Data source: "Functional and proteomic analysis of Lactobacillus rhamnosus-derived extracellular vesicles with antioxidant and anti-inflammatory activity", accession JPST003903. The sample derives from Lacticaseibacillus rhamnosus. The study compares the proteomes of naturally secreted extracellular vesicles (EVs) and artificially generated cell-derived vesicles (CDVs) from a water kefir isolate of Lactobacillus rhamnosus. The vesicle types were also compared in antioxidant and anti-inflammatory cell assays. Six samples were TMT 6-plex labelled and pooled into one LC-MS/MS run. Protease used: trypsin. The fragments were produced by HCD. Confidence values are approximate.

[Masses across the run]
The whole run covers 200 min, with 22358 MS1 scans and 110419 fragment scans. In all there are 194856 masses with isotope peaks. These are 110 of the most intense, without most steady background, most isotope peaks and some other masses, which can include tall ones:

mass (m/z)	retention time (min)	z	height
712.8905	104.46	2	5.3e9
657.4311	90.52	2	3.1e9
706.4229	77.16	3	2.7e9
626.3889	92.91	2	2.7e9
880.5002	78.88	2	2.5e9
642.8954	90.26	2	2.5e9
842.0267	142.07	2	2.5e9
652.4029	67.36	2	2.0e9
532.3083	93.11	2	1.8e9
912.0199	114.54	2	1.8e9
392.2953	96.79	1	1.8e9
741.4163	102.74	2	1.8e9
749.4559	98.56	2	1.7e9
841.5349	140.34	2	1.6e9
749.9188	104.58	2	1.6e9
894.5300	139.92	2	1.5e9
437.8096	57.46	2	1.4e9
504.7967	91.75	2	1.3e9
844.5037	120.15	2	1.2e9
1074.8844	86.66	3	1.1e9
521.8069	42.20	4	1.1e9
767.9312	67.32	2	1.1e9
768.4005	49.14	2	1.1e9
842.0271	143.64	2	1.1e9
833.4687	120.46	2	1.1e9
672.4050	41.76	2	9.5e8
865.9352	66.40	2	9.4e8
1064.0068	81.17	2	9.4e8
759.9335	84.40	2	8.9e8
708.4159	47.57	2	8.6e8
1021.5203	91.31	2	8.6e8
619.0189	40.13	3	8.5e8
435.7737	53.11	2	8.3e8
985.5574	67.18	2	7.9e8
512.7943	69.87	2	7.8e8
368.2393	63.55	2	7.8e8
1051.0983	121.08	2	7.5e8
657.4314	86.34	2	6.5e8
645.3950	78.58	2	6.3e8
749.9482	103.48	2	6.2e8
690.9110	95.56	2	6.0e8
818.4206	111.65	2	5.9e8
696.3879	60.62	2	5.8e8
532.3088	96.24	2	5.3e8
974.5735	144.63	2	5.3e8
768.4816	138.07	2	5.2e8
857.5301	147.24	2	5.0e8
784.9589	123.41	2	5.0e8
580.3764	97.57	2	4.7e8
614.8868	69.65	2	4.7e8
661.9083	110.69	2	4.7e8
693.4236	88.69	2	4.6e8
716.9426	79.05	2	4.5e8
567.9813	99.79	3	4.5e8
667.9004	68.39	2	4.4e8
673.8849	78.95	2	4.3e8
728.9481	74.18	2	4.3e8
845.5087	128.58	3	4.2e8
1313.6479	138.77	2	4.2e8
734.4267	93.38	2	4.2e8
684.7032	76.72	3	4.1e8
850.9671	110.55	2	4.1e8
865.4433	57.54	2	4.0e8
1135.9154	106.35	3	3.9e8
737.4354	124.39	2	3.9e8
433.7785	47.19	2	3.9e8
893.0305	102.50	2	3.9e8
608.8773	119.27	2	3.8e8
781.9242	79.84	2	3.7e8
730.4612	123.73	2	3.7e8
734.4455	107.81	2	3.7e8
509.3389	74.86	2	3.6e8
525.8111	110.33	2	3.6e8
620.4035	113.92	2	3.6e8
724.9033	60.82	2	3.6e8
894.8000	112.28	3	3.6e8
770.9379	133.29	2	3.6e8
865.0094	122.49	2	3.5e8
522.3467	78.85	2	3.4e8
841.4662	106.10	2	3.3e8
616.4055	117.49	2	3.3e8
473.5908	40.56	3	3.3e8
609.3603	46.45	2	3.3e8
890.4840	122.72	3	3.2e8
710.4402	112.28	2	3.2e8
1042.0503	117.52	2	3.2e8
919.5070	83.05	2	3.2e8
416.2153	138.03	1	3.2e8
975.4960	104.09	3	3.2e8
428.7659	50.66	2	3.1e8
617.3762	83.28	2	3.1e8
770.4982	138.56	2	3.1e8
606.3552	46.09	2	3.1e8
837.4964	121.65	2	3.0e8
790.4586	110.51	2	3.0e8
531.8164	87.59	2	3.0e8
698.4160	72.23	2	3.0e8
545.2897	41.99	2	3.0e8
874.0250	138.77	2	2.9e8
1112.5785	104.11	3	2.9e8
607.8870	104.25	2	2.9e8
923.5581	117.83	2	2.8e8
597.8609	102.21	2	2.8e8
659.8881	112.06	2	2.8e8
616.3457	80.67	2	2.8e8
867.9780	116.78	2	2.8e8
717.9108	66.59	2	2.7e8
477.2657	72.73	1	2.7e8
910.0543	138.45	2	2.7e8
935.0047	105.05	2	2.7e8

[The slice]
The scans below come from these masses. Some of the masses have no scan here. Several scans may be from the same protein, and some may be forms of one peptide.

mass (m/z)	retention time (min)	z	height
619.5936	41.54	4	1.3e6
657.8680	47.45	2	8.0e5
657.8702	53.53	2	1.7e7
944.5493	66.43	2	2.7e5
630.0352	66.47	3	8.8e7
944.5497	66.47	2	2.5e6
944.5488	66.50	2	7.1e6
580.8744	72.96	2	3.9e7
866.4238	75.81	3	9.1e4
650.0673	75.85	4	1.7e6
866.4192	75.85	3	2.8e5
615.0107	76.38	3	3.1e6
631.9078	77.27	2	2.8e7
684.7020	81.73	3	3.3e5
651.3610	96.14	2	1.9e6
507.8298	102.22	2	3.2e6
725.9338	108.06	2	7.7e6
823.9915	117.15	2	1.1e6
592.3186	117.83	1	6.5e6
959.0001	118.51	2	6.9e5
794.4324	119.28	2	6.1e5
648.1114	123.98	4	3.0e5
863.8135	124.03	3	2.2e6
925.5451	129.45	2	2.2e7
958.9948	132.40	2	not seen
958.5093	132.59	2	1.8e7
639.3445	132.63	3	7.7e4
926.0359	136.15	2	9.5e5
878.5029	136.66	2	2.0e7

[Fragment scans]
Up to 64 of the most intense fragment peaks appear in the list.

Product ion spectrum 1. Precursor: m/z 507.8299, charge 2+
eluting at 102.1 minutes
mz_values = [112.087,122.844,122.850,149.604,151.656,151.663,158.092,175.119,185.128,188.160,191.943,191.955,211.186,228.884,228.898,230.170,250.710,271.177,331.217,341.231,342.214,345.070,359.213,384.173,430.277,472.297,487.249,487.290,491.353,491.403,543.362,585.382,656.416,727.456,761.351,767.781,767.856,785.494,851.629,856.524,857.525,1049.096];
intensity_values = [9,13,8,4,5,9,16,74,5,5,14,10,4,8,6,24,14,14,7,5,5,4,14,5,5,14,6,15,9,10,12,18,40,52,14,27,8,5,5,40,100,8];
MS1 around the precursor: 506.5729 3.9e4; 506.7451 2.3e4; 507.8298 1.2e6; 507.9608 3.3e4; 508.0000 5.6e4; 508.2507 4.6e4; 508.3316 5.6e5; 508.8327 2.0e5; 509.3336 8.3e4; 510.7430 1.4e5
Best candidate: (tmt)-EILAALR
Posterior probability: 70%
Alternatives: (tmt)-ELLAAIR (confidence 15%)
The I/L forms fit the peaks equally well.
From: Oxidoreductase (BWR10_13880, A0AAP7FVX2)
Ion assignments (best match): 112.087 (R-NH3 immonium), 158.092 (y1-NH3), 175.119 (y1), 185.128 (int LA), 230.170 (whole tag), 271.177 (y2-NH3), 331.217 (a1), 341.231 (y3-H2O), 342.214 (y3-NH3), 359.213 (b1), 430.277 (y4), 472.297 (b2), 543.362 (y5), 585.382 (b3), 656.416 (b4), 727.456 (b5)

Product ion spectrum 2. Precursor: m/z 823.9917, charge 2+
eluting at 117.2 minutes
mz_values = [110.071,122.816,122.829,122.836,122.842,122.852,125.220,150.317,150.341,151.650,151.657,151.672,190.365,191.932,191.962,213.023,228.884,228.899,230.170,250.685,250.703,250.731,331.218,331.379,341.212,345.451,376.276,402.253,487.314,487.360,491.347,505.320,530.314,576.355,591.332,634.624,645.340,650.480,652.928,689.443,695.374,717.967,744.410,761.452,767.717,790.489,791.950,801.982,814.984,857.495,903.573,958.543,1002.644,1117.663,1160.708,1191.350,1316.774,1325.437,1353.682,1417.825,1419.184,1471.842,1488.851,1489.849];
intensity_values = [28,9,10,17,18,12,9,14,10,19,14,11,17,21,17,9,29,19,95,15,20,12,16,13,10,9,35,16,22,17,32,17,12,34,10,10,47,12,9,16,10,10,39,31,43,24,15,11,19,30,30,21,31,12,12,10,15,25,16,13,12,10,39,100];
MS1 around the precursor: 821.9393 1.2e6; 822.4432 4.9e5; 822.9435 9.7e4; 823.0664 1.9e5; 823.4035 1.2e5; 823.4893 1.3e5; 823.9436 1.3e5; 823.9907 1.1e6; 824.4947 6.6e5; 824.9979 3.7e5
Best candidate: (tmt)-TAQDVLTLAEK(tmt)
Posterior probability: 99%
Alternatives: none close
From: PTS mannose/fructose/sorbose transporter subunit IIB (CYJ91_13595, A0AAP8IXI3)
Ion assignments: 230.170 (whole tag), 331.218 (b1), 376.276 (y1), 402.253 (b2), 505.320 (y2), 530.314 (b3), 576.355 (y3), 645.340 (b4), 689.443 (y4), 744.410 (b5), 790.489 (y5), 814.984 (prec-H2O++), 857.495 (b6), 903.573 (y6), 958.543 (b7), 1002.644 (y7), 1117.663 (y8), 1316.774 (y10)

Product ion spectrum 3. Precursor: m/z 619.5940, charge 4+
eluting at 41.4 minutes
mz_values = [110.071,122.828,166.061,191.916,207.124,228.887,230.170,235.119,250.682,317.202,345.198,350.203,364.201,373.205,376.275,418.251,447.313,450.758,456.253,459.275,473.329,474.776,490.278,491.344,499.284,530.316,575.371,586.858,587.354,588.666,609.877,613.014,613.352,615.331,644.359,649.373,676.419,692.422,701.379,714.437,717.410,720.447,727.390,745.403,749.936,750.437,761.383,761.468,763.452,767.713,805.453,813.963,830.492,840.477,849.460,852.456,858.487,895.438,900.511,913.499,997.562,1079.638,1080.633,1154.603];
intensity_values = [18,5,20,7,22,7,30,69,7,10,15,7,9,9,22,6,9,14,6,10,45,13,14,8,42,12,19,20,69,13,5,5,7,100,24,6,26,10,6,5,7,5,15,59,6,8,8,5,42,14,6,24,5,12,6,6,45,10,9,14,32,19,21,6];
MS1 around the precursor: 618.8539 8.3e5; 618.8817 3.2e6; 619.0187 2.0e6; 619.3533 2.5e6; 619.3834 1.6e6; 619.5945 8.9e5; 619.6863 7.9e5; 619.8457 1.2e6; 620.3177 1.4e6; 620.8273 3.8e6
Best candidate: (tmt)-AAQDPHQDLK(tmt)PNNDPK(tmt)
Posterior probability: 99%
Alternatives: none close
From: Oxidoreductase (BWR10_13880, A0AAP7FVX2)
Ion assignments: 110.071 (H immonium), 230.170 (whole tag), 376.275 (y1), 473.329 (y2), 588.666 (y11+++), 615.331 (b4), 692.422 (y8++), 714.437 (int QDLK(tmt)), 749.936 (y9++), 750.437 (y9++ iso1), 805.453 (y10-NH3++), 813.963 (y10++), 913.499 (y6)
Probably co-isolated: (tmt)-SAAANTIPHSTGAAK(tmt) (3+), giving 447.313 (y2), 459.275 (b3), 530.316 (b4), 575.371 (y4), 644.359 (b5), 676.419 (y5), 745.403 (b6), 763.452 (y6), 858.487 (b7), 900.511 (y7), 997.562 (y8)

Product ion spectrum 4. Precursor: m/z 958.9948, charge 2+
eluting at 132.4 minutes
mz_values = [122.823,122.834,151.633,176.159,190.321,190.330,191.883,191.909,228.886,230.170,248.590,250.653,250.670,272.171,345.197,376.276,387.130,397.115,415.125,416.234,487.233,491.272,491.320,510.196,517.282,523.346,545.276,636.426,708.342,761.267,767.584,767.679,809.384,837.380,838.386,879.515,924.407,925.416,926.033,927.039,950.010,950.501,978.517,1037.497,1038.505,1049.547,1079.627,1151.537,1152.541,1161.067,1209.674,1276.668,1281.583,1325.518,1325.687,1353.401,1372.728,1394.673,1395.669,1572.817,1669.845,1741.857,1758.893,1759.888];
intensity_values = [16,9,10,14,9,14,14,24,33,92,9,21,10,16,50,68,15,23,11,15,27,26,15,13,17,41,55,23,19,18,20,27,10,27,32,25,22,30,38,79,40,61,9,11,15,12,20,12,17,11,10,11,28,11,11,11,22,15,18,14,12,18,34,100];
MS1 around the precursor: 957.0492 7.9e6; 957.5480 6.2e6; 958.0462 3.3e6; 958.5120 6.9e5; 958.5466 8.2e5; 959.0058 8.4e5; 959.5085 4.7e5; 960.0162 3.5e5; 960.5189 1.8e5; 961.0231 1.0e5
Best candidate: (tmt)-DAEYESIN(deam)ELFK(tmt)
Posterior probability: 80%
Alternatives: none close
From: Oxidoreductase (BWR10_13880, A0AAP7FVX2), if the peptide is right
Ion assignments: 230.170 (whole tag), 345.197 (b1), 376.276 (y1), 416.234 (b2), 517.282 (a3), 523.346 (y2), 545.276 (b3), 636.426 (y3), 708.342 (b4), 809.384 (a5), 837.380 (b5), 924.407 (b6), 950.010 (prec-H2O++), 950.501 (prec-NH3++), 1037.497 (b7), 1152.541 (b8), 1209.674 (y8), 1281.583 (b9), 1372.728 (y9), 1394.673 (b10), 1395.669 (b10 iso1), 1572.817 (y11)

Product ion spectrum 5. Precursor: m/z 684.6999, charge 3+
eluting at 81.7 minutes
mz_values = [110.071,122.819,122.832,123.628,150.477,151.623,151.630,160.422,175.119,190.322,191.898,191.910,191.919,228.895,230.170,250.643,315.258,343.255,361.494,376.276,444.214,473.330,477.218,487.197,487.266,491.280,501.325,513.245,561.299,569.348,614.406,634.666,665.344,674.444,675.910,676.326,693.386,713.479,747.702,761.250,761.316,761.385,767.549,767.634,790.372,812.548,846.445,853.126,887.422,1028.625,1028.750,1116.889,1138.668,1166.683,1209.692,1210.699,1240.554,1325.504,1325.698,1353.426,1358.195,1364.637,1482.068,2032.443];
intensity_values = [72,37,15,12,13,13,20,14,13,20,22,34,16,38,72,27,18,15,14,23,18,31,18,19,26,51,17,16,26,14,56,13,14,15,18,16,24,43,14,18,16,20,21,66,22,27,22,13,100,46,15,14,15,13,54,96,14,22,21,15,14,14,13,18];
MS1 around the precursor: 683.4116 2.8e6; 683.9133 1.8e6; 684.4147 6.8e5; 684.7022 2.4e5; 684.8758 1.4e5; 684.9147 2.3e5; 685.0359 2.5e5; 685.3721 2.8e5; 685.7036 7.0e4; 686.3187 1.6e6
Best candidate: (tmt)-TLGIVVTDHPNDAEVSR
Posterior probability: 98%
Alternatives: none close
From: Aspartokinase (BWR10_00535, A0AAC9LZJ0)
Ion assignments: 110.071 (H immonium), 175.119 (y1), 230.170 (whole tag), 444.214 (y8++), 473.330 (a3), 501.325 (b3), 561.299 (y5), 614.406 (b4), 676.326 (y6), 713.479 (b5), 790.372 (y7), 812.548 (b6), 846.445 (b14++), 887.422 (y8), 1028.625 (b8), 1240.554 (y11)

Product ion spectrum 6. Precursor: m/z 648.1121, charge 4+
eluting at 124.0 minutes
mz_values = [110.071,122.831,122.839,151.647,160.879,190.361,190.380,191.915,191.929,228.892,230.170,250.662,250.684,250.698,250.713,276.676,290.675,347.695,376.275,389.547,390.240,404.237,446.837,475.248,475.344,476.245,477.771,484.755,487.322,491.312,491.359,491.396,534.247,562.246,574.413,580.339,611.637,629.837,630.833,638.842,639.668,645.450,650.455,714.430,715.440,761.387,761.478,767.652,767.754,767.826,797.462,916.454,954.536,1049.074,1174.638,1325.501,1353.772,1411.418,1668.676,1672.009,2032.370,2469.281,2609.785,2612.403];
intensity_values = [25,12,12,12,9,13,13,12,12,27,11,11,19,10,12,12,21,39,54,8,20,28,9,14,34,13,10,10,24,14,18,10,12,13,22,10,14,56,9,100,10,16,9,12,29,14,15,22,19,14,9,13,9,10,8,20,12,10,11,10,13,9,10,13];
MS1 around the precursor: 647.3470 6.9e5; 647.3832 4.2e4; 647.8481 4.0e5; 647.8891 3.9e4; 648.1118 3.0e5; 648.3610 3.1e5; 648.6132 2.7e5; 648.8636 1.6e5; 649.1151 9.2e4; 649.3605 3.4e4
Best candidate: (tmt)-VGGHNLFPNLHDEDGLAVVK(tmt)
Posterior probability: 99%
Alternatives: none close
From: Oxidoreductase (BWR10_13880, A0AAP7FVX2)
Ion assignments: 110.071 (H immonium), 230.170 (whole tag), 290.675 (b4++), 347.695 (b5++), 376.275 (y1), 404.237 (b6++), 475.344 (y2), 477.771 (b7++), 574.413 (y3), 580.339 (b4), 645.450 (y4), 916.454 (b15++), 954.536 (b7)

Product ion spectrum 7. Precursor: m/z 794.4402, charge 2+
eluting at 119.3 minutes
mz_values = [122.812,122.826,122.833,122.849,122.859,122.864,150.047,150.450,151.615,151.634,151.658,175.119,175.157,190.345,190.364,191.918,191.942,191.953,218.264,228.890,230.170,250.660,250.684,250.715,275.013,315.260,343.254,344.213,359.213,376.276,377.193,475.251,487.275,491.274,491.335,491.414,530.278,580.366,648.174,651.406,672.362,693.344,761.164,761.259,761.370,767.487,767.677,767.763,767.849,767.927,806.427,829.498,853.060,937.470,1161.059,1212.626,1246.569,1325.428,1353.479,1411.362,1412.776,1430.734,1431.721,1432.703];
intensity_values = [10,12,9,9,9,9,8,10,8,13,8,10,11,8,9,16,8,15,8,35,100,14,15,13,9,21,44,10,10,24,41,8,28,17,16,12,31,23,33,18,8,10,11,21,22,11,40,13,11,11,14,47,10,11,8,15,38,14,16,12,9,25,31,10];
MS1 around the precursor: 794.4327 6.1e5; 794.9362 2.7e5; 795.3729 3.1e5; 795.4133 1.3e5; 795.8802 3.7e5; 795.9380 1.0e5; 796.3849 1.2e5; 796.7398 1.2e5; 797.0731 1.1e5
Best candidate: (tmt)-NADYLMAGFK(tmt)
Posterior probability: 90%
Alternatives: none close
From: Aspartokinase (BWR10_00535, A0AAC9LZJ0)
Ion assignments: 230.170 (whole tag), 344.213 (b1), 376.276 (y1), 530.278 (b3), 580.366 (y3), 651.406 (y4), 693.344 (b4), 806.427 (b5), 937.470 (b6)

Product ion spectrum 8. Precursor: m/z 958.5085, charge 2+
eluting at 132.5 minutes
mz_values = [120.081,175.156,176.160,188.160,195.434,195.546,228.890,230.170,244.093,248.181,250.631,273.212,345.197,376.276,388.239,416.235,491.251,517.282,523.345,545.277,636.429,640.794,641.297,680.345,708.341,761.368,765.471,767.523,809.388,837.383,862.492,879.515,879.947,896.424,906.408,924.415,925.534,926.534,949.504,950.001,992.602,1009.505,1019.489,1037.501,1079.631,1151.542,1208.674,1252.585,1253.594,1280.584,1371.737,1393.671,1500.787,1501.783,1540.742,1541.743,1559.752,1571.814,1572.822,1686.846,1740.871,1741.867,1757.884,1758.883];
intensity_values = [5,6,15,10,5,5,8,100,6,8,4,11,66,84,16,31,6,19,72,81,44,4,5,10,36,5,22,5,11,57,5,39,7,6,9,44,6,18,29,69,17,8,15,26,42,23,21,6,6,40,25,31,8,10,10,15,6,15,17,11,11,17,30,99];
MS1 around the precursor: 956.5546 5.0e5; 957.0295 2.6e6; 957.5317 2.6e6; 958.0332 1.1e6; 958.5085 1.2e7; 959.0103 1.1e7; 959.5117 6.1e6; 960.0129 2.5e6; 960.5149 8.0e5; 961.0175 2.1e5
Best candidate: (tmt)-DAEYESINELFK(tmt)
Posterior probability: 99%
Alternatives: none close
From: Oxidoreductase (BWR10_13880, A0AAP7FVX2)
Ion assignments: 120.081 (F immonium), 230.170 (whole tag), 244.093 (int NE), 345.197 (b1), 376.276 (y1), 388.239 (a2), 416.235 (b2), 517.282 (a3), 523.345 (y2), 545.277 (b3), 636.429 (y3), 680.345 (a4), 708.341 (b4), 765.471 (y4), 809.388 (a5), 837.383 (b5), 862.492 (y5-NH3), 879.515 (y5), 896.424 (a6), 906.408 (b6-H2O), 924.415 (b6), 949.504 (prec-H2O++), 950.001 (prec-NH3++), 992.602 (y6), 1009.505 (a7), 1019.489 (b7-H2O), 1037.501 (b7), 1079.631 (y7), 1151.542 (b8), 1208.674 (y8), 1252.585 (a9), 1253.594 (a9 iso1), 1280.584 (b9), 1371.737 (y9), 1393.671 (b10), 1500.787 (y10), 1501.783 (y10 iso1), 1540.742 (b11), 1541.743 (b11 iso1), 1571.814 (y11), 1572.822 (y11 iso1)

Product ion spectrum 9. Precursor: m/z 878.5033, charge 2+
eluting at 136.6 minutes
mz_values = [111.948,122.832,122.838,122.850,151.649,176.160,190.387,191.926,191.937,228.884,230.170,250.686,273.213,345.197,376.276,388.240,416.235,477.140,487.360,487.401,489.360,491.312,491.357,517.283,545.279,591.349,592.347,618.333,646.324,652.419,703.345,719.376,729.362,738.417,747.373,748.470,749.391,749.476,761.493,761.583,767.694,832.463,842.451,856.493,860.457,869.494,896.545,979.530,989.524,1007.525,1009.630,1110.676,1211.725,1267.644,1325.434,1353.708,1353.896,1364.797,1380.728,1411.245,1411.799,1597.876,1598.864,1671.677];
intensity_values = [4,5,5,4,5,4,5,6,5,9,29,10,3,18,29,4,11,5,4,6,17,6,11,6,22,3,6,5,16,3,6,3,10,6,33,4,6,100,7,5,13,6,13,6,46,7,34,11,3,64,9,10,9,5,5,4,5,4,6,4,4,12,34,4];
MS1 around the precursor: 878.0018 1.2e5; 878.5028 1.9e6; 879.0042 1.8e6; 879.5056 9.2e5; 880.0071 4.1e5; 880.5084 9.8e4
Best candidate: (tmt)-DAETTLFPYLK(tmt)
Posterior probability: 99%
Alternatives: none close
From: Oxidoreductase (BWR10_13880, A0AAP7FVX2)
Ion assignments: 230.170 (whole tag), 345.197 (b1), 376.276 (y1), 388.240 (a2), 416.235 (b2), 489.360 (y2), 517.283 (a3), 545.279 (b3), 618.333 (a4), 646.324 (b4), 652.419 (y3), 719.376 (a5), 729.362 (b5-H2O), 747.373 (b5), 749.476 (y4), 832.463 (a6), 842.451 (b6-H2O), 860.457 (b6), 869.494 (prec-H2O++), 896.545 (y5), 979.530 (a7), 989.524 (b7-H2O), 1007.525 (b7), 1009.630 (y6), 1110.676 (y7), 1211.725 (y8), 1267.644 (b9), 1380.728 (b10), 1411.799 (y10)

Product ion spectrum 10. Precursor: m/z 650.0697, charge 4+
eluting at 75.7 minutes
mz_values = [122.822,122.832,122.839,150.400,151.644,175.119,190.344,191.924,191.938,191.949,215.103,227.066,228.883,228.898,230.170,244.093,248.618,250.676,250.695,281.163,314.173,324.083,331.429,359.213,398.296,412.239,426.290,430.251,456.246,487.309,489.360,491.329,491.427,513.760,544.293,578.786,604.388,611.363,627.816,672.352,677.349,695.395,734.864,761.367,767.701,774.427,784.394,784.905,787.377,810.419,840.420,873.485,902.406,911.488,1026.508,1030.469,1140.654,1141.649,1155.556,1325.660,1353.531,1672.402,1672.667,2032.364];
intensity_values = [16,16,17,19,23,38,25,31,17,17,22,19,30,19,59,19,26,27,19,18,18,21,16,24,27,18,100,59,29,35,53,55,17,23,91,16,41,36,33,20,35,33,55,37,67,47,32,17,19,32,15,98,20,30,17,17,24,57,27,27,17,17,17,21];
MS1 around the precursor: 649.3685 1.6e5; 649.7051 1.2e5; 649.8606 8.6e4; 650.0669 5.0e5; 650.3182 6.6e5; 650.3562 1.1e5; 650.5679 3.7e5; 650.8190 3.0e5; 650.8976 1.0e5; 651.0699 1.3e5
Best candidate: (tmt)-EANQDDQVDVVEDHYSLVHR
Posterior probability: 99%
Alternatives: none close
From: Oxidoreductase (BWR10_13880, A0AAP7FVX2)
Ion assignments: 175.119 (y1), 230.170 (whole tag), 314.173 (int VDV), 359.213 (b1), 412.239 (b2-H2O), 430.251 (b2), 456.246 (y7++), 513.760 (y8++), 544.293 (b3), 611.363 (y5), 627.816 (y10++), 672.352 (b4), 677.349 (y11++), 734.864 (y12++), 774.427 (y6), 784.394 (y13++), 787.377 (b5), 902.406 (b6), 911.488 (y7), 1026.508 (y8), 1030.469 (b7), 1155.556 (y9)

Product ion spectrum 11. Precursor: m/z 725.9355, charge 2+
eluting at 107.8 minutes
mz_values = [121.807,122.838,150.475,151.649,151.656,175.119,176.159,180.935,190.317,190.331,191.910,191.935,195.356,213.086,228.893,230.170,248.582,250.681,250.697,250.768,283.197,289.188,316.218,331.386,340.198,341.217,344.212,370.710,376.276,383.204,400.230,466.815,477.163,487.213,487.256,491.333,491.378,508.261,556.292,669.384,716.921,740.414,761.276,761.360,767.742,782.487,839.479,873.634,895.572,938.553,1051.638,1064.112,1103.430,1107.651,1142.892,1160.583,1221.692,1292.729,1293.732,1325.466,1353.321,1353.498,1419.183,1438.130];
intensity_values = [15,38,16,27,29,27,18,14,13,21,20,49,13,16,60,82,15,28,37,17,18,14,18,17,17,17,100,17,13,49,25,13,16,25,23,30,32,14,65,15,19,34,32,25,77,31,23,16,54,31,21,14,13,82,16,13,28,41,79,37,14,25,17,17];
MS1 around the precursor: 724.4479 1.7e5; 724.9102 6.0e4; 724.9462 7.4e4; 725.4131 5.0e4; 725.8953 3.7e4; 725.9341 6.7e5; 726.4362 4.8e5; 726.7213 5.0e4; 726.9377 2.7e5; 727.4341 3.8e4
Best candidate: (tmt)-NPDIAVVIPGAR
Posterior probability: 99%
Alternatives: none close
From: Oxidoreductase (BWR10_13880, A0AAP7FVX2)
Ion assignments: 175.119 (y1), 230.170 (whole tag), 316.218 (a1), 344.212 (b1), 383.204 (y4-NH3), 400.230 (y4), 556.292 (b3), 716.921 (prec-H2O++), 740.414 (b5), 782.487 (y8), 839.479 (b6), 895.572 (y9), 938.553 (b7), 1051.638 (b8), 1107.651 (y11)

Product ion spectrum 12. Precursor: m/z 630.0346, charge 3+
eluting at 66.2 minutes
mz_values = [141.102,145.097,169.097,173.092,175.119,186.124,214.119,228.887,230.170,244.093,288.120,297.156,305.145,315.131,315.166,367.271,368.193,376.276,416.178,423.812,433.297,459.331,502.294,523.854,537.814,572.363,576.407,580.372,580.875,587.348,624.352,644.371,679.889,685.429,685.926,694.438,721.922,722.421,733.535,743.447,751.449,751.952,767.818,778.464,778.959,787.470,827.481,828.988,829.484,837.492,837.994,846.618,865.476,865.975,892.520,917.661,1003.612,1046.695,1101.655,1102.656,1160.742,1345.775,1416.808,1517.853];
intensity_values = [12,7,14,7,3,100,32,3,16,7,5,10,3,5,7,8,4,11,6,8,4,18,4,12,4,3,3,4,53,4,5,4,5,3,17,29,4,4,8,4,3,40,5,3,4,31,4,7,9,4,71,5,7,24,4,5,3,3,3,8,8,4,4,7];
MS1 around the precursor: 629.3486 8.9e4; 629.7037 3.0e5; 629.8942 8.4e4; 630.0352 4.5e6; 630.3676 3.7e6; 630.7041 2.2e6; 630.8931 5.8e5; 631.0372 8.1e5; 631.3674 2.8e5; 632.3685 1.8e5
Best candidate: (tmt)-TDK(tmt)AEAVNAVANAR
Posterior probability: 90%
Alternatives: none close
From: Oxidoreductase (BWR10_13880, A0AAP7FVX2)
Ion assignments: 175.119 (y1), 230.170 (whole tag), 502.294 (b5++), 537.814 (b6++), 587.348 (b7++), 624.352 (prec-NH3+++), 644.371 (b8++), 679.889 (b9++), 721.922 (y12++), 722.421 (y12++ iso1)

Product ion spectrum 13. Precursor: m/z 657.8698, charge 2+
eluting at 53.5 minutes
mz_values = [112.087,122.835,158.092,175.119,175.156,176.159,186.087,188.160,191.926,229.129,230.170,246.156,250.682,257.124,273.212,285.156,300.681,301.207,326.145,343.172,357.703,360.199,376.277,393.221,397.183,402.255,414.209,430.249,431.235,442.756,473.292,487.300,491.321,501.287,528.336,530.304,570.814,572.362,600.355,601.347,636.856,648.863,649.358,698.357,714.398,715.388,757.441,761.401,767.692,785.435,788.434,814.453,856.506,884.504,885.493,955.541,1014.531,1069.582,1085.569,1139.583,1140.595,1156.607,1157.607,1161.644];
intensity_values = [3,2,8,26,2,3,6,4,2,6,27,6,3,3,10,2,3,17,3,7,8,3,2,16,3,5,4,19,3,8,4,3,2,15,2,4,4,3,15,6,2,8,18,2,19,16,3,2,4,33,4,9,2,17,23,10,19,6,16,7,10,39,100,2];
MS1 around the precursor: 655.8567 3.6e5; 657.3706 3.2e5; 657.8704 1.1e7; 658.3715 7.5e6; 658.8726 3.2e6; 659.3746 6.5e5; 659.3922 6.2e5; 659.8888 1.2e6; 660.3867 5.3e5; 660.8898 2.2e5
Best candidate: (tmt)-AEAVNAVANAR
Posterior probability: 99%
Alternatives: none close
From: Oxidoreductase (BWR10_13880, A0AAP7FVX2)
Ion assignments: 112.087 (R-NH3 immonium), 158.092 (y1-NH3), 175.119 (y1), 186.087 (int NA), 229.129 (y2-NH3), 230.170 (whole tag), 246.156 (y2), 257.124 (int ANA), 273.212 (a1), 285.156 (int AVN), 301.207 (b1), 343.172 (y3-NH3), 360.199 (y3), 402.255 (a2), 414.209 (y4-NH3), 430.249 (b2), 431.235 (y4), 473.292 (a3), 501.287 (b3), 530.304 (y5), 572.362 (a4), 600.355 (b4), 601.347 (y6), 648.863 (prec-H2O++), 649.358 (prec-NH3++), 698.357 (y7-NH3), 714.398 (b5), 715.388 (y7), 757.441 (a6), 785.435 (b6), 814.453 (y8), 856.506 (a7), 884.504 (b7), 885.493 (y9), 955.541 (b8), 1014.531 (y10), 1069.582 (b9)

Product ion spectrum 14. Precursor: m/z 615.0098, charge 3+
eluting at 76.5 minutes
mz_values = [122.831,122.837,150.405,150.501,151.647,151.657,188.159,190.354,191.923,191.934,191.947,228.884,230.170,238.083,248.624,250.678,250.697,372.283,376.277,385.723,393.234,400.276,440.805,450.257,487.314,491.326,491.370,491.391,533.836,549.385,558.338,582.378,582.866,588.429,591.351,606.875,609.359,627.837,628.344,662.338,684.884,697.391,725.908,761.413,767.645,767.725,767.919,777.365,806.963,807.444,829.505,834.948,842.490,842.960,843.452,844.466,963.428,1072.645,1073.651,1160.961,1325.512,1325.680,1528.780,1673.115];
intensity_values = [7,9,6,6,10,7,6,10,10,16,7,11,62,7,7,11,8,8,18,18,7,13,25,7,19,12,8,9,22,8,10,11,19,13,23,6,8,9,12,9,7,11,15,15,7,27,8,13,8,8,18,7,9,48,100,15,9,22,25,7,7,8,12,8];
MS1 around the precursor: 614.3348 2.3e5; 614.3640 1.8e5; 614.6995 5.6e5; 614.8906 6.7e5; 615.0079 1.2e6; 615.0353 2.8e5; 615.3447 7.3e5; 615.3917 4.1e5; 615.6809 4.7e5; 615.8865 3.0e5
Best candidate: (tmt)-YGPDDADK(tmt)FK(tmt)
Posterior probability: 99%
Alternatives: none close
From: Oxidoreductase (BWR10_13880, A0AAP7FVX2)
Ion assignments: 230.170 (whole tag), 376.277 (y1), 393.234 (b1), 440.805 (y3++), 450.257 (b2), 533.836 (y5++), 591.351 (y6++), 662.338 (b4), 697.391 (y8++), 725.908 (y9++), 777.365 (b5), 963.428 (b7)

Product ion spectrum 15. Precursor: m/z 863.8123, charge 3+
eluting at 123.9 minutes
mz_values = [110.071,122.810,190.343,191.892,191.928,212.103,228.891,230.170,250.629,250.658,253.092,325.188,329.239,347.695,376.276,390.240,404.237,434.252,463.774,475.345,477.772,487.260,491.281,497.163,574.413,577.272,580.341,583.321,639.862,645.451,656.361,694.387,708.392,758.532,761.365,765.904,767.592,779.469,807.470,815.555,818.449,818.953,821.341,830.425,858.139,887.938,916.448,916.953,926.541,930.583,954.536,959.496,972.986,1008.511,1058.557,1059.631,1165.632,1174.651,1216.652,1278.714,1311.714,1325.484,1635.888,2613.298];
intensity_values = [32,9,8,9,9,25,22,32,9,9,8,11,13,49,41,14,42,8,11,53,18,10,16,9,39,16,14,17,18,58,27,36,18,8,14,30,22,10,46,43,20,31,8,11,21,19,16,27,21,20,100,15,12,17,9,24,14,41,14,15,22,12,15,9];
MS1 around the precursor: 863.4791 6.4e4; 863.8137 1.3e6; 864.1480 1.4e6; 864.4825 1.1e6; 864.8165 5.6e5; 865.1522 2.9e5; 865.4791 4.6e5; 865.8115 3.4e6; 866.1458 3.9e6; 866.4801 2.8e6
The same neutral mass as scan 6, at another charge and at about the same time. The peaks in common include scan 6's b6++, b7, b7++, b15++, y1, y2, y3 and y4.
Best candidate: (tmt)-VGGHNLFPNLHDEDGLAVVK(tmt)
Posterior probability: 99%
Alternatives: none close
From: Oxidoreductase (BWR10_13880, A0AAP7FVX2)
Ion assignments: 110.071 (H immonium), 212.103 (int PN), 230.170 (whole tag), 253.092 (int HD), 325.188 (int PNL), 329.239 (b1), 347.695 (b5++), 376.276 (y1), 404.237 (b6++), 475.345 (y2), 477.772 (b7++), 497.163 (int HDED), 574.413 (y3), 577.272 (int PNLHD), 580.341 (b4), 583.321 (b9++), 639.862 (b10++), 645.451 (y4), 656.361 (y10++), 694.387 (b5), 708.392 (b11++), 758.532 (y5), 765.904 (b12++), 779.469 (a6), 807.470 (b6), 815.555 (y6), 818.449 (y13++), 818.953 (y13++ iso1), 830.425 (b13++), 858.139 (prec-NH3+++), 887.938 (b14++), 916.448 (b15++), 916.953 (b15++ iso1), 926.541 (a7), 930.583 (y7), 954.536 (b7), 972.986 (b16++), 1008.511 (b17++), 1059.631 (y8), 1165.632 (b9), 1174.651 (y9), 1278.714 (b10), 1311.714 (y10), 1635.888 (y13)

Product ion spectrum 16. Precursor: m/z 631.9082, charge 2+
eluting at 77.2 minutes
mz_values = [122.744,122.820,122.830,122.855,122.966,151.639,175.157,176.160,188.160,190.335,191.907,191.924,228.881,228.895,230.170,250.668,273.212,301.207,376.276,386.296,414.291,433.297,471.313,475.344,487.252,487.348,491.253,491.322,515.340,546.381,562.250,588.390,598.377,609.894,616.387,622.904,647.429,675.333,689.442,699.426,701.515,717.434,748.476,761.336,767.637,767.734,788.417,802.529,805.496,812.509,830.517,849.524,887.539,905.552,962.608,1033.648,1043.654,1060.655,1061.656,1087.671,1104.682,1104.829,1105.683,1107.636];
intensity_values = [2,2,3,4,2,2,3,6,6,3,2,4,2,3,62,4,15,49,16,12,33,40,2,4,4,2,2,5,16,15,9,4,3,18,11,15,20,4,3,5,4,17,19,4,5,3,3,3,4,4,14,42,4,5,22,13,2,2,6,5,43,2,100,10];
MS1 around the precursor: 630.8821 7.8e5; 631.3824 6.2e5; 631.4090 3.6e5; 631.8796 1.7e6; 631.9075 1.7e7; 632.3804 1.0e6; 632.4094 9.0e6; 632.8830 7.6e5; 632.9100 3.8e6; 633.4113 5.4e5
Best candidate: (tmt)-AITTTIGK(tmt)
Posterior probability: 99%
Alternatives: none close
From: Oxidoreductase (BWR10_13880, A0AAP7FVX2)
Ion assignments: 230.170 (whole tag), 273.212 (a1), 301.207 (b1), 376.276 (y1), 386.296 (a2), 414.291 (b2), 433.297 (y2), 487.348 (a3), 515.340 (b3), 546.381 (y3), 588.390 (a4), 598.377 (b4-H2O), 616.387 (b4), 622.904 (prec-H2O++), 647.429 (y4), 689.442 (a5), 699.426 (b5-H2O), 717.434 (b5), 748.476 (y5), 812.509 (b6-H2O), 830.517 (b6), 849.524 (y6), 887.539 (b7), 962.608 (y7)

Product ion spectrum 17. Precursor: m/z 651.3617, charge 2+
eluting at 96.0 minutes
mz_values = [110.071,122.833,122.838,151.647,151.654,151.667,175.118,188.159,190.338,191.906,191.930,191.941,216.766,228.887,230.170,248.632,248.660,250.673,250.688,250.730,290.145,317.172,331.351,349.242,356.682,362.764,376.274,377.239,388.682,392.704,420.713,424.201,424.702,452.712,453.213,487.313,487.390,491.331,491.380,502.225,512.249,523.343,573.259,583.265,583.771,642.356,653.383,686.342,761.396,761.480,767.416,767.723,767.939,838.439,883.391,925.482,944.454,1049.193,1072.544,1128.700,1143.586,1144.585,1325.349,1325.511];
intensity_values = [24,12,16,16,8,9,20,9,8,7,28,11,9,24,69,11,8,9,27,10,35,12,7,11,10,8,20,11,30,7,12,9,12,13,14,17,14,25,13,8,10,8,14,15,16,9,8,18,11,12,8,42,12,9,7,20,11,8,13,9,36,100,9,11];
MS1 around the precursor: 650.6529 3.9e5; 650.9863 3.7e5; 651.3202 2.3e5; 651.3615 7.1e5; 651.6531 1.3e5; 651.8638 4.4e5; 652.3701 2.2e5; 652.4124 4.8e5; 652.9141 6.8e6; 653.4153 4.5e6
Best candidate: (tmt)-FSADEFK(tmt)
Posterior probability: 70%
Alternatives: none close
From: Oxidoreductase (BWR10_13880, A0AAP7FVX2), if the peptide is right
Ion assignments: 230.170 (whole tag), 349.242 (a1), 376.274 (y1), 377.239 (b1), 523.343 (y2), 642.356 (prec-H2O++), 767.416 (y4), 838.439 (y5), 925.482 (y6)

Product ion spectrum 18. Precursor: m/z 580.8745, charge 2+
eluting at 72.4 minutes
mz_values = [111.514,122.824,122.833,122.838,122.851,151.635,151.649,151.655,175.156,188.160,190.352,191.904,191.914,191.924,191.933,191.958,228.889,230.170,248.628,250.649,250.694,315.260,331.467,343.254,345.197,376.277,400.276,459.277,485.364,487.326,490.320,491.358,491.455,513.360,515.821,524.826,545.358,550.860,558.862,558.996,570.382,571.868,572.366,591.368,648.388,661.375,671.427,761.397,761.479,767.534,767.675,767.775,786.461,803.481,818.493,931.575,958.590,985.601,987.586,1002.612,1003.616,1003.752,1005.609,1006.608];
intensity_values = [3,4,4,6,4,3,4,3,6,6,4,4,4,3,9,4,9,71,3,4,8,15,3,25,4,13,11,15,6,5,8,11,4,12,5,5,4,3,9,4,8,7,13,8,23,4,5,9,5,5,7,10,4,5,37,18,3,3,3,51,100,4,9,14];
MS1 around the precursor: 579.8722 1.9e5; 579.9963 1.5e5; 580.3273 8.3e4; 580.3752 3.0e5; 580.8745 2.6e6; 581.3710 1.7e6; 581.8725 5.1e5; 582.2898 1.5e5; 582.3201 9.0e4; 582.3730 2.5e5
Best candidate: (tmt)-LGLGTNK(tmt)
Posterior probability: 99%
Alternatives: none close
From: Oxidoreductase (BWR10_13880, A0AAP7FVX2)
Ion assignments: 230.170 (whole tag), 315.260 (a1), 343.254 (b1), 376.277 (y1), 400.276 (b2), 485.364 (a3), 490.320 (y2), 513.360 (b3), 570.382 (b4), 571.868 (prec-H2O++), 572.366 (prec-NH3++), 591.368 (y3), 648.388 (y4), 671.427 (b5), 761.479 (y5), 818.493 (y6)

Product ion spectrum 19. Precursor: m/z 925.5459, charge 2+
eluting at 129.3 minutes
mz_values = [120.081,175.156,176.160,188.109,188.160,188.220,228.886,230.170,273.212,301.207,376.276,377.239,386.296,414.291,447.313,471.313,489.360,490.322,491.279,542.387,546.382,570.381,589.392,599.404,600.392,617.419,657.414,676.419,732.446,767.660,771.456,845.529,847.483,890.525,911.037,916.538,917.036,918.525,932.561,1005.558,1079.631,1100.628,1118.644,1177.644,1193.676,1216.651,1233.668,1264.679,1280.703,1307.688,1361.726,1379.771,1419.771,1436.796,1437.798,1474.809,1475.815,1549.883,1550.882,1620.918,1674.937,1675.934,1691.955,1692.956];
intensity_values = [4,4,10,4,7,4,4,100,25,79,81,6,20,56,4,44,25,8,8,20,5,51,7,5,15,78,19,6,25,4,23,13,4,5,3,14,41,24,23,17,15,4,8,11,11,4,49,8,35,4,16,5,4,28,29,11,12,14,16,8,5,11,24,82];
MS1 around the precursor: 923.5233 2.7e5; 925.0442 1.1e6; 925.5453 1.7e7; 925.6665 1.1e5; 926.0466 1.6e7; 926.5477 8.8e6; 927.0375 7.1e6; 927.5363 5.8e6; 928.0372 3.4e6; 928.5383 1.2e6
Best candidate: (tmt)-AIGVSNFSLDQIK(tmt)
Posterior probability: 99%
Alternatives: none close
From: Oxidoreductase (BWR10_13880, A0AAP7FVX2)
Ion assignments: 120.081 (F immonium), 230.170 (whole tag), 273.212 (a1), 301.207 (b1), 376.276 (y1), 386.296 (a2), 414.291 (b2), 471.313 (b3), 489.360 (y2), 542.387 (a4), 570.381 (b4), 599.404 (y3-H2O), 600.392 (y3-NH3), 617.419 (y3), 657.414 (b5), 732.446 (y4), 771.456 (b6), 845.529 (y5), 890.525 (a7), 916.538 (prec-H2O++), 917.036 (prec-NH3++), 918.525 (b7), 932.561 (y6), 1005.558 (b8), 1079.631 (y7), 1100.628 (b9-H2O), 1118.644 (b9), 1193.676 (y8), 1216.651 (b10-NH3), 1233.668 (b10), 1280.703 (y9), 1361.726 (b11), 1379.771 (y10), 1419.771 (y11-NH3), 1436.796 (y11), 1437.798 (y11 iso1), 1474.809 (b12), 1475.815 (b12 iso1), 1549.883 (y12), 1550.882 (y12 iso1)

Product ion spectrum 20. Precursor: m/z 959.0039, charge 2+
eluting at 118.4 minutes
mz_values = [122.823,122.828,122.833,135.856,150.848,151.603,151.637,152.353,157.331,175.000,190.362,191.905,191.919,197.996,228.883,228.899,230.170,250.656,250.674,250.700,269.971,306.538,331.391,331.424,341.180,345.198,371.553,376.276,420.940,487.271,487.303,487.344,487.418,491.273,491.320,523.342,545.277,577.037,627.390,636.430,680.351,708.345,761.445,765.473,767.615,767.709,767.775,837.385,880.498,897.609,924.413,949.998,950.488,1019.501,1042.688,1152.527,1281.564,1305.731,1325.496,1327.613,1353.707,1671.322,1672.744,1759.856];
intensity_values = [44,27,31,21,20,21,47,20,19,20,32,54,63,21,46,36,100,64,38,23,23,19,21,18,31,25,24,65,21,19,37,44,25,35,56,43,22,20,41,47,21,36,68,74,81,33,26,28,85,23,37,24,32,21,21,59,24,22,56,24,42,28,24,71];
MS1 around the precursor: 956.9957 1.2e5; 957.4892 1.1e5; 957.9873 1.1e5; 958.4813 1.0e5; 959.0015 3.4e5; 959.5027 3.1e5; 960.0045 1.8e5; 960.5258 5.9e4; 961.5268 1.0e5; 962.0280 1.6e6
Against scan 8, this peptide measures about 0.99 Da heavier. Recurring here: that scan's b3, b4, b5, b6, y1, y2, y3 and y4. Shifted by that mass: scan 8's b8 to 1152.527, b9 to 1281.564, y5 to 880.498.
Best candidate: (tmt)-DAEYESIN(deam)ELFK(tmt)
Posterior probability: 99%
Alternatives: none close
From: Oxidoreductase (BWR10_13880, A0AAP7FVX2)
Ion assignments: 230.170 (whole tag), 345.198 (b1), 376.276 (y1), 523.342 (y2), 545.277 (b3), 636.430 (y3), 680.351 (a4), 708.345 (b4), 765.473 (y4), 837.385 (b5), 880.498 (y5), 924.413 (b6), 949.998 (prec-H2O++), 950.488 (prec-NH3++), 1152.527 (b8), 1281.564 (b9)

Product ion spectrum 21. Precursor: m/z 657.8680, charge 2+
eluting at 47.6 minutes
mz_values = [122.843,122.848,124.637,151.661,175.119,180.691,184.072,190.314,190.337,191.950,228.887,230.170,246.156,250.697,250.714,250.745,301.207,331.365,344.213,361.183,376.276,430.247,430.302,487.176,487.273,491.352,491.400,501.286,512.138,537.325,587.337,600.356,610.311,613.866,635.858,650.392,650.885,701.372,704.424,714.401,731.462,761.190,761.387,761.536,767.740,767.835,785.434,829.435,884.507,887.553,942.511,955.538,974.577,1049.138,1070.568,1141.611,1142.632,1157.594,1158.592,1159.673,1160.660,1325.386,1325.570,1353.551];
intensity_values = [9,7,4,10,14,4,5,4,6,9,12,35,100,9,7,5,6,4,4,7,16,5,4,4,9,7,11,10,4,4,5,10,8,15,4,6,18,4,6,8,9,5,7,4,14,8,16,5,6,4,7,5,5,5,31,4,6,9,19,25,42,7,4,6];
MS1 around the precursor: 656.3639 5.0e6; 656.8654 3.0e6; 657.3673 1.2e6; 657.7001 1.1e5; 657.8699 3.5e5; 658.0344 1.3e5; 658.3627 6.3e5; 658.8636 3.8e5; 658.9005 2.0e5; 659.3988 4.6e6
Same precursor as scan 13, but 6 min earlier. Recurring here: that scan's b3, b4, b5, b6, b7, b8, y1 and y2.
Best candidate: (tmt)-AEAVNAVANAR
Posterior probability: 99%
Alternatives: none close
From: Oxidoreductase (BWR10_13880, A0AAP7FVX2)
Ion assignments: 175.119 (y1), 230.170 (whole tag), 246.156 (y2), 301.207 (b1), 430.247 (b2), 501.286 (b3), 600.356 (b4), 714.401 (b5), 785.434 (b6), 884.507 (b7), 955.538 (b8)

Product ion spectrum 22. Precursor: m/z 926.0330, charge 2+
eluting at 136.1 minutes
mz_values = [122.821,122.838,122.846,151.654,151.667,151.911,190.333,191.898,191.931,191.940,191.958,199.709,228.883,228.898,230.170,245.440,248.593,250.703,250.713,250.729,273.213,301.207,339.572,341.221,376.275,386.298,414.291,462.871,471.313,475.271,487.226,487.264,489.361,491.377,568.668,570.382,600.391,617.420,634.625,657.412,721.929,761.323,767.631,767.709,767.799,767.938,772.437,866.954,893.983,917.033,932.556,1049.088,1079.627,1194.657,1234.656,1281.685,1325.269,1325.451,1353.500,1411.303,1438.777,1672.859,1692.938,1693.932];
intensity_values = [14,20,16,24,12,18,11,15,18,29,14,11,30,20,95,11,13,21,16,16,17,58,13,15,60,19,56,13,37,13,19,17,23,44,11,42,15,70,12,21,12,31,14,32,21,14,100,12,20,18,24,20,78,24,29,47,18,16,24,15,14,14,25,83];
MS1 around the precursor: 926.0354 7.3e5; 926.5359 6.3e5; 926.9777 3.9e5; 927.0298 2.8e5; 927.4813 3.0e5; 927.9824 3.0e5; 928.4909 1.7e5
Against scan 19, this peptide measures about 0.97 Da heavier. Shared peaks include that scan's b3, b4, b5, y1, y2, y3, y6 and y7. Shifted by that mass: that scan's b6 to 772.437, b10 to 1234.656, y8 to 1194.657, y9 to 1281.685.
Best candidate: (tmt)-AIGVSN(deam)FSLDQIK(tmt)
Posterior probability: 99%
Alternatives: none close
From: Oxidoreductase (BWR10_13880, A0AAP7FVX2)
Ion assignments: 230.170 (whole tag), 273.213 (a1), 301.207 (b1), 376.275 (y1), 386.298 (a2), 414.291 (b2), 471.313 (b3), 489.361 (y2), 570.382 (b4), 600.391 (y3-NH3), 617.420 (y3), 657.412 (b5), 772.437 (b6), 917.033 (prec-H2O++), 932.556 (y6), 1079.627 (y7), 1194.657 (y8), 1234.656 (b10), 1281.685 (y9)

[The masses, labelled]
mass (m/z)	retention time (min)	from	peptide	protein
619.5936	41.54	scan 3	(tmt)-AAQDPHQDLK(tmt)PNNDPK(tmt)	Oxidoreductase (A0AAP7FVX2)
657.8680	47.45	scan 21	(tmt)-AEAVNAVANAR	Oxidoreductase (A0AAP7FVX2)
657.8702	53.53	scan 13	(tmt)-AEAVNAVANAR	Oxidoreductase (A0AAP7FVX2)
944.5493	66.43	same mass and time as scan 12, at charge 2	(tmt)-TDK(tmt)AEAVNAVANAR	Oxidoreductase (A0AAP7FVX2)
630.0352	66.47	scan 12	(tmt)-TDK(tmt)AEAVNAVANAR	Oxidoreductase (A0AAP7FVX2)
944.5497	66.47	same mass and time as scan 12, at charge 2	(tmt)-TDK(tmt)AEAVNAVANAR	Oxidoreductase (A0AAP7FVX2)
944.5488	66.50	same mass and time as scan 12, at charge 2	(tmt)-TDK(tmt)AEAVNAVANAR	Oxidoreductase (A0AAP7FVX2)
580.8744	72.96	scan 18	(tmt)-LGLGTNK(tmt)	Oxidoreductase (A0AAP7FVX2)
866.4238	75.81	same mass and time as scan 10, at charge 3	(tmt)-EANQDDQVDVVEDHYSLVHR	Oxidoreductase (A0AAP7FVX2)
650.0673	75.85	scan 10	(tmt)-EANQDDQVDVVEDHYSLVHR	Oxidoreductase (A0AAP7FVX2)
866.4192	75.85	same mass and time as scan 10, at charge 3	(tmt)-EANQDDQVDVVEDHYSLVHR	Oxidoreductase (A0AAP7FVX2)
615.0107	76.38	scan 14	(tmt)-YGPDDADK(tmt)FK(tmt)	Oxidoreductase (A0AAP7FVX2)
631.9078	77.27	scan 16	(tmt)-AITTTIGK(tmt)	Oxidoreductase (A0AAP7FVX2)
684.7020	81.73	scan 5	(tmt)-TLGIVVTDHPNDAEVSR	Aspartokinase (A0AAC9LZJ0)
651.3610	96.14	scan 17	(tmt)-FSADEFK(tmt) (uncertain)	Oxidoreductase (A0AAP7FVX2), if the peptide is right
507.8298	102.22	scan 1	(tmt)-EILAALR (I or L uncertain)	Oxidoreductase (A0AAP7FVX2)
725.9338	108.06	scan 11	(tmt)-NPDIAVVIPGAR	Oxidoreductase (A0AAP7FVX2)
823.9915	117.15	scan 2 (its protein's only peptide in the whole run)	(tmt)-TAQDVLTLAEK(tmt)	PTS mannose/fructose/sorbose transporter subunit IIB (A0AAP8IXI3) (rests on one peptide)
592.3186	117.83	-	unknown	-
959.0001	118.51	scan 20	(tmt)-DAEYESIN(deam)ELFK(tmt)	Oxidoreductase (A0AAP7FVX2)
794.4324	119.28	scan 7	(tmt)-NADYLMAGFK(tmt)	Aspartokinase (A0AAC9LZJ0)
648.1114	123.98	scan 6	(tmt)-VGGHNLFPNLHDEDGLAVVK(tmt)	Oxidoreductase (A0AAP7FVX2)
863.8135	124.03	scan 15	(tmt)-VGGHNLFPNLHDEDGLAVVK(tmt)	Oxidoreductase (A0AAP7FVX2)
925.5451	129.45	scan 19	(tmt)-AIGVSNFSLDQIK(tmt)	Oxidoreductase (A0AAP7FVX2)
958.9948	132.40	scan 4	(tmt)-DAEYESIN(deam)ELFK(tmt) (uncertain)	Oxidoreductase (A0AAP7FVX2), if the peptide is right
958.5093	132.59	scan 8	(tmt)-DAEYESINELFK(tmt)	Oxidoreductase (A0AAP7FVX2)
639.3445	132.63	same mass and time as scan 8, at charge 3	(tmt)-DAEYESINELFK(tmt)	Oxidoreductase (A0AAP7FVX2)
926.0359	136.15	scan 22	(tmt)-AIGVSN(deam)FSLDQIK(tmt)	Oxidoreductase (A0AAP7FVX2)
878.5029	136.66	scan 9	(tmt)-DAETTLFPYLK(tmt)	Oxidoreductase (A0AAP7FVX2)

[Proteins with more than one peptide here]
- Scans 1, 3, 6, 8, 9, 10, 11, 12, 13, 14, 15, 16, 18, 19, 20, 21 and 22: 13 peptides of Oxidoreductase (BWR10_13880, A0AAP7FVX2). These scans cover residues 2-9, 17-43, 86-101, 131-144, 151-194, 215-224, 234-240, 264-275 and 293-304 of its 309 residues. Scans 4 and 17 may belong here too.
- Scans 5 and 7: 2 peptides of Aspartokinase (BWR10_00535, A0AAC9LZJ0). These scans cover residues 107-116 and 145-161 of its 459 residues.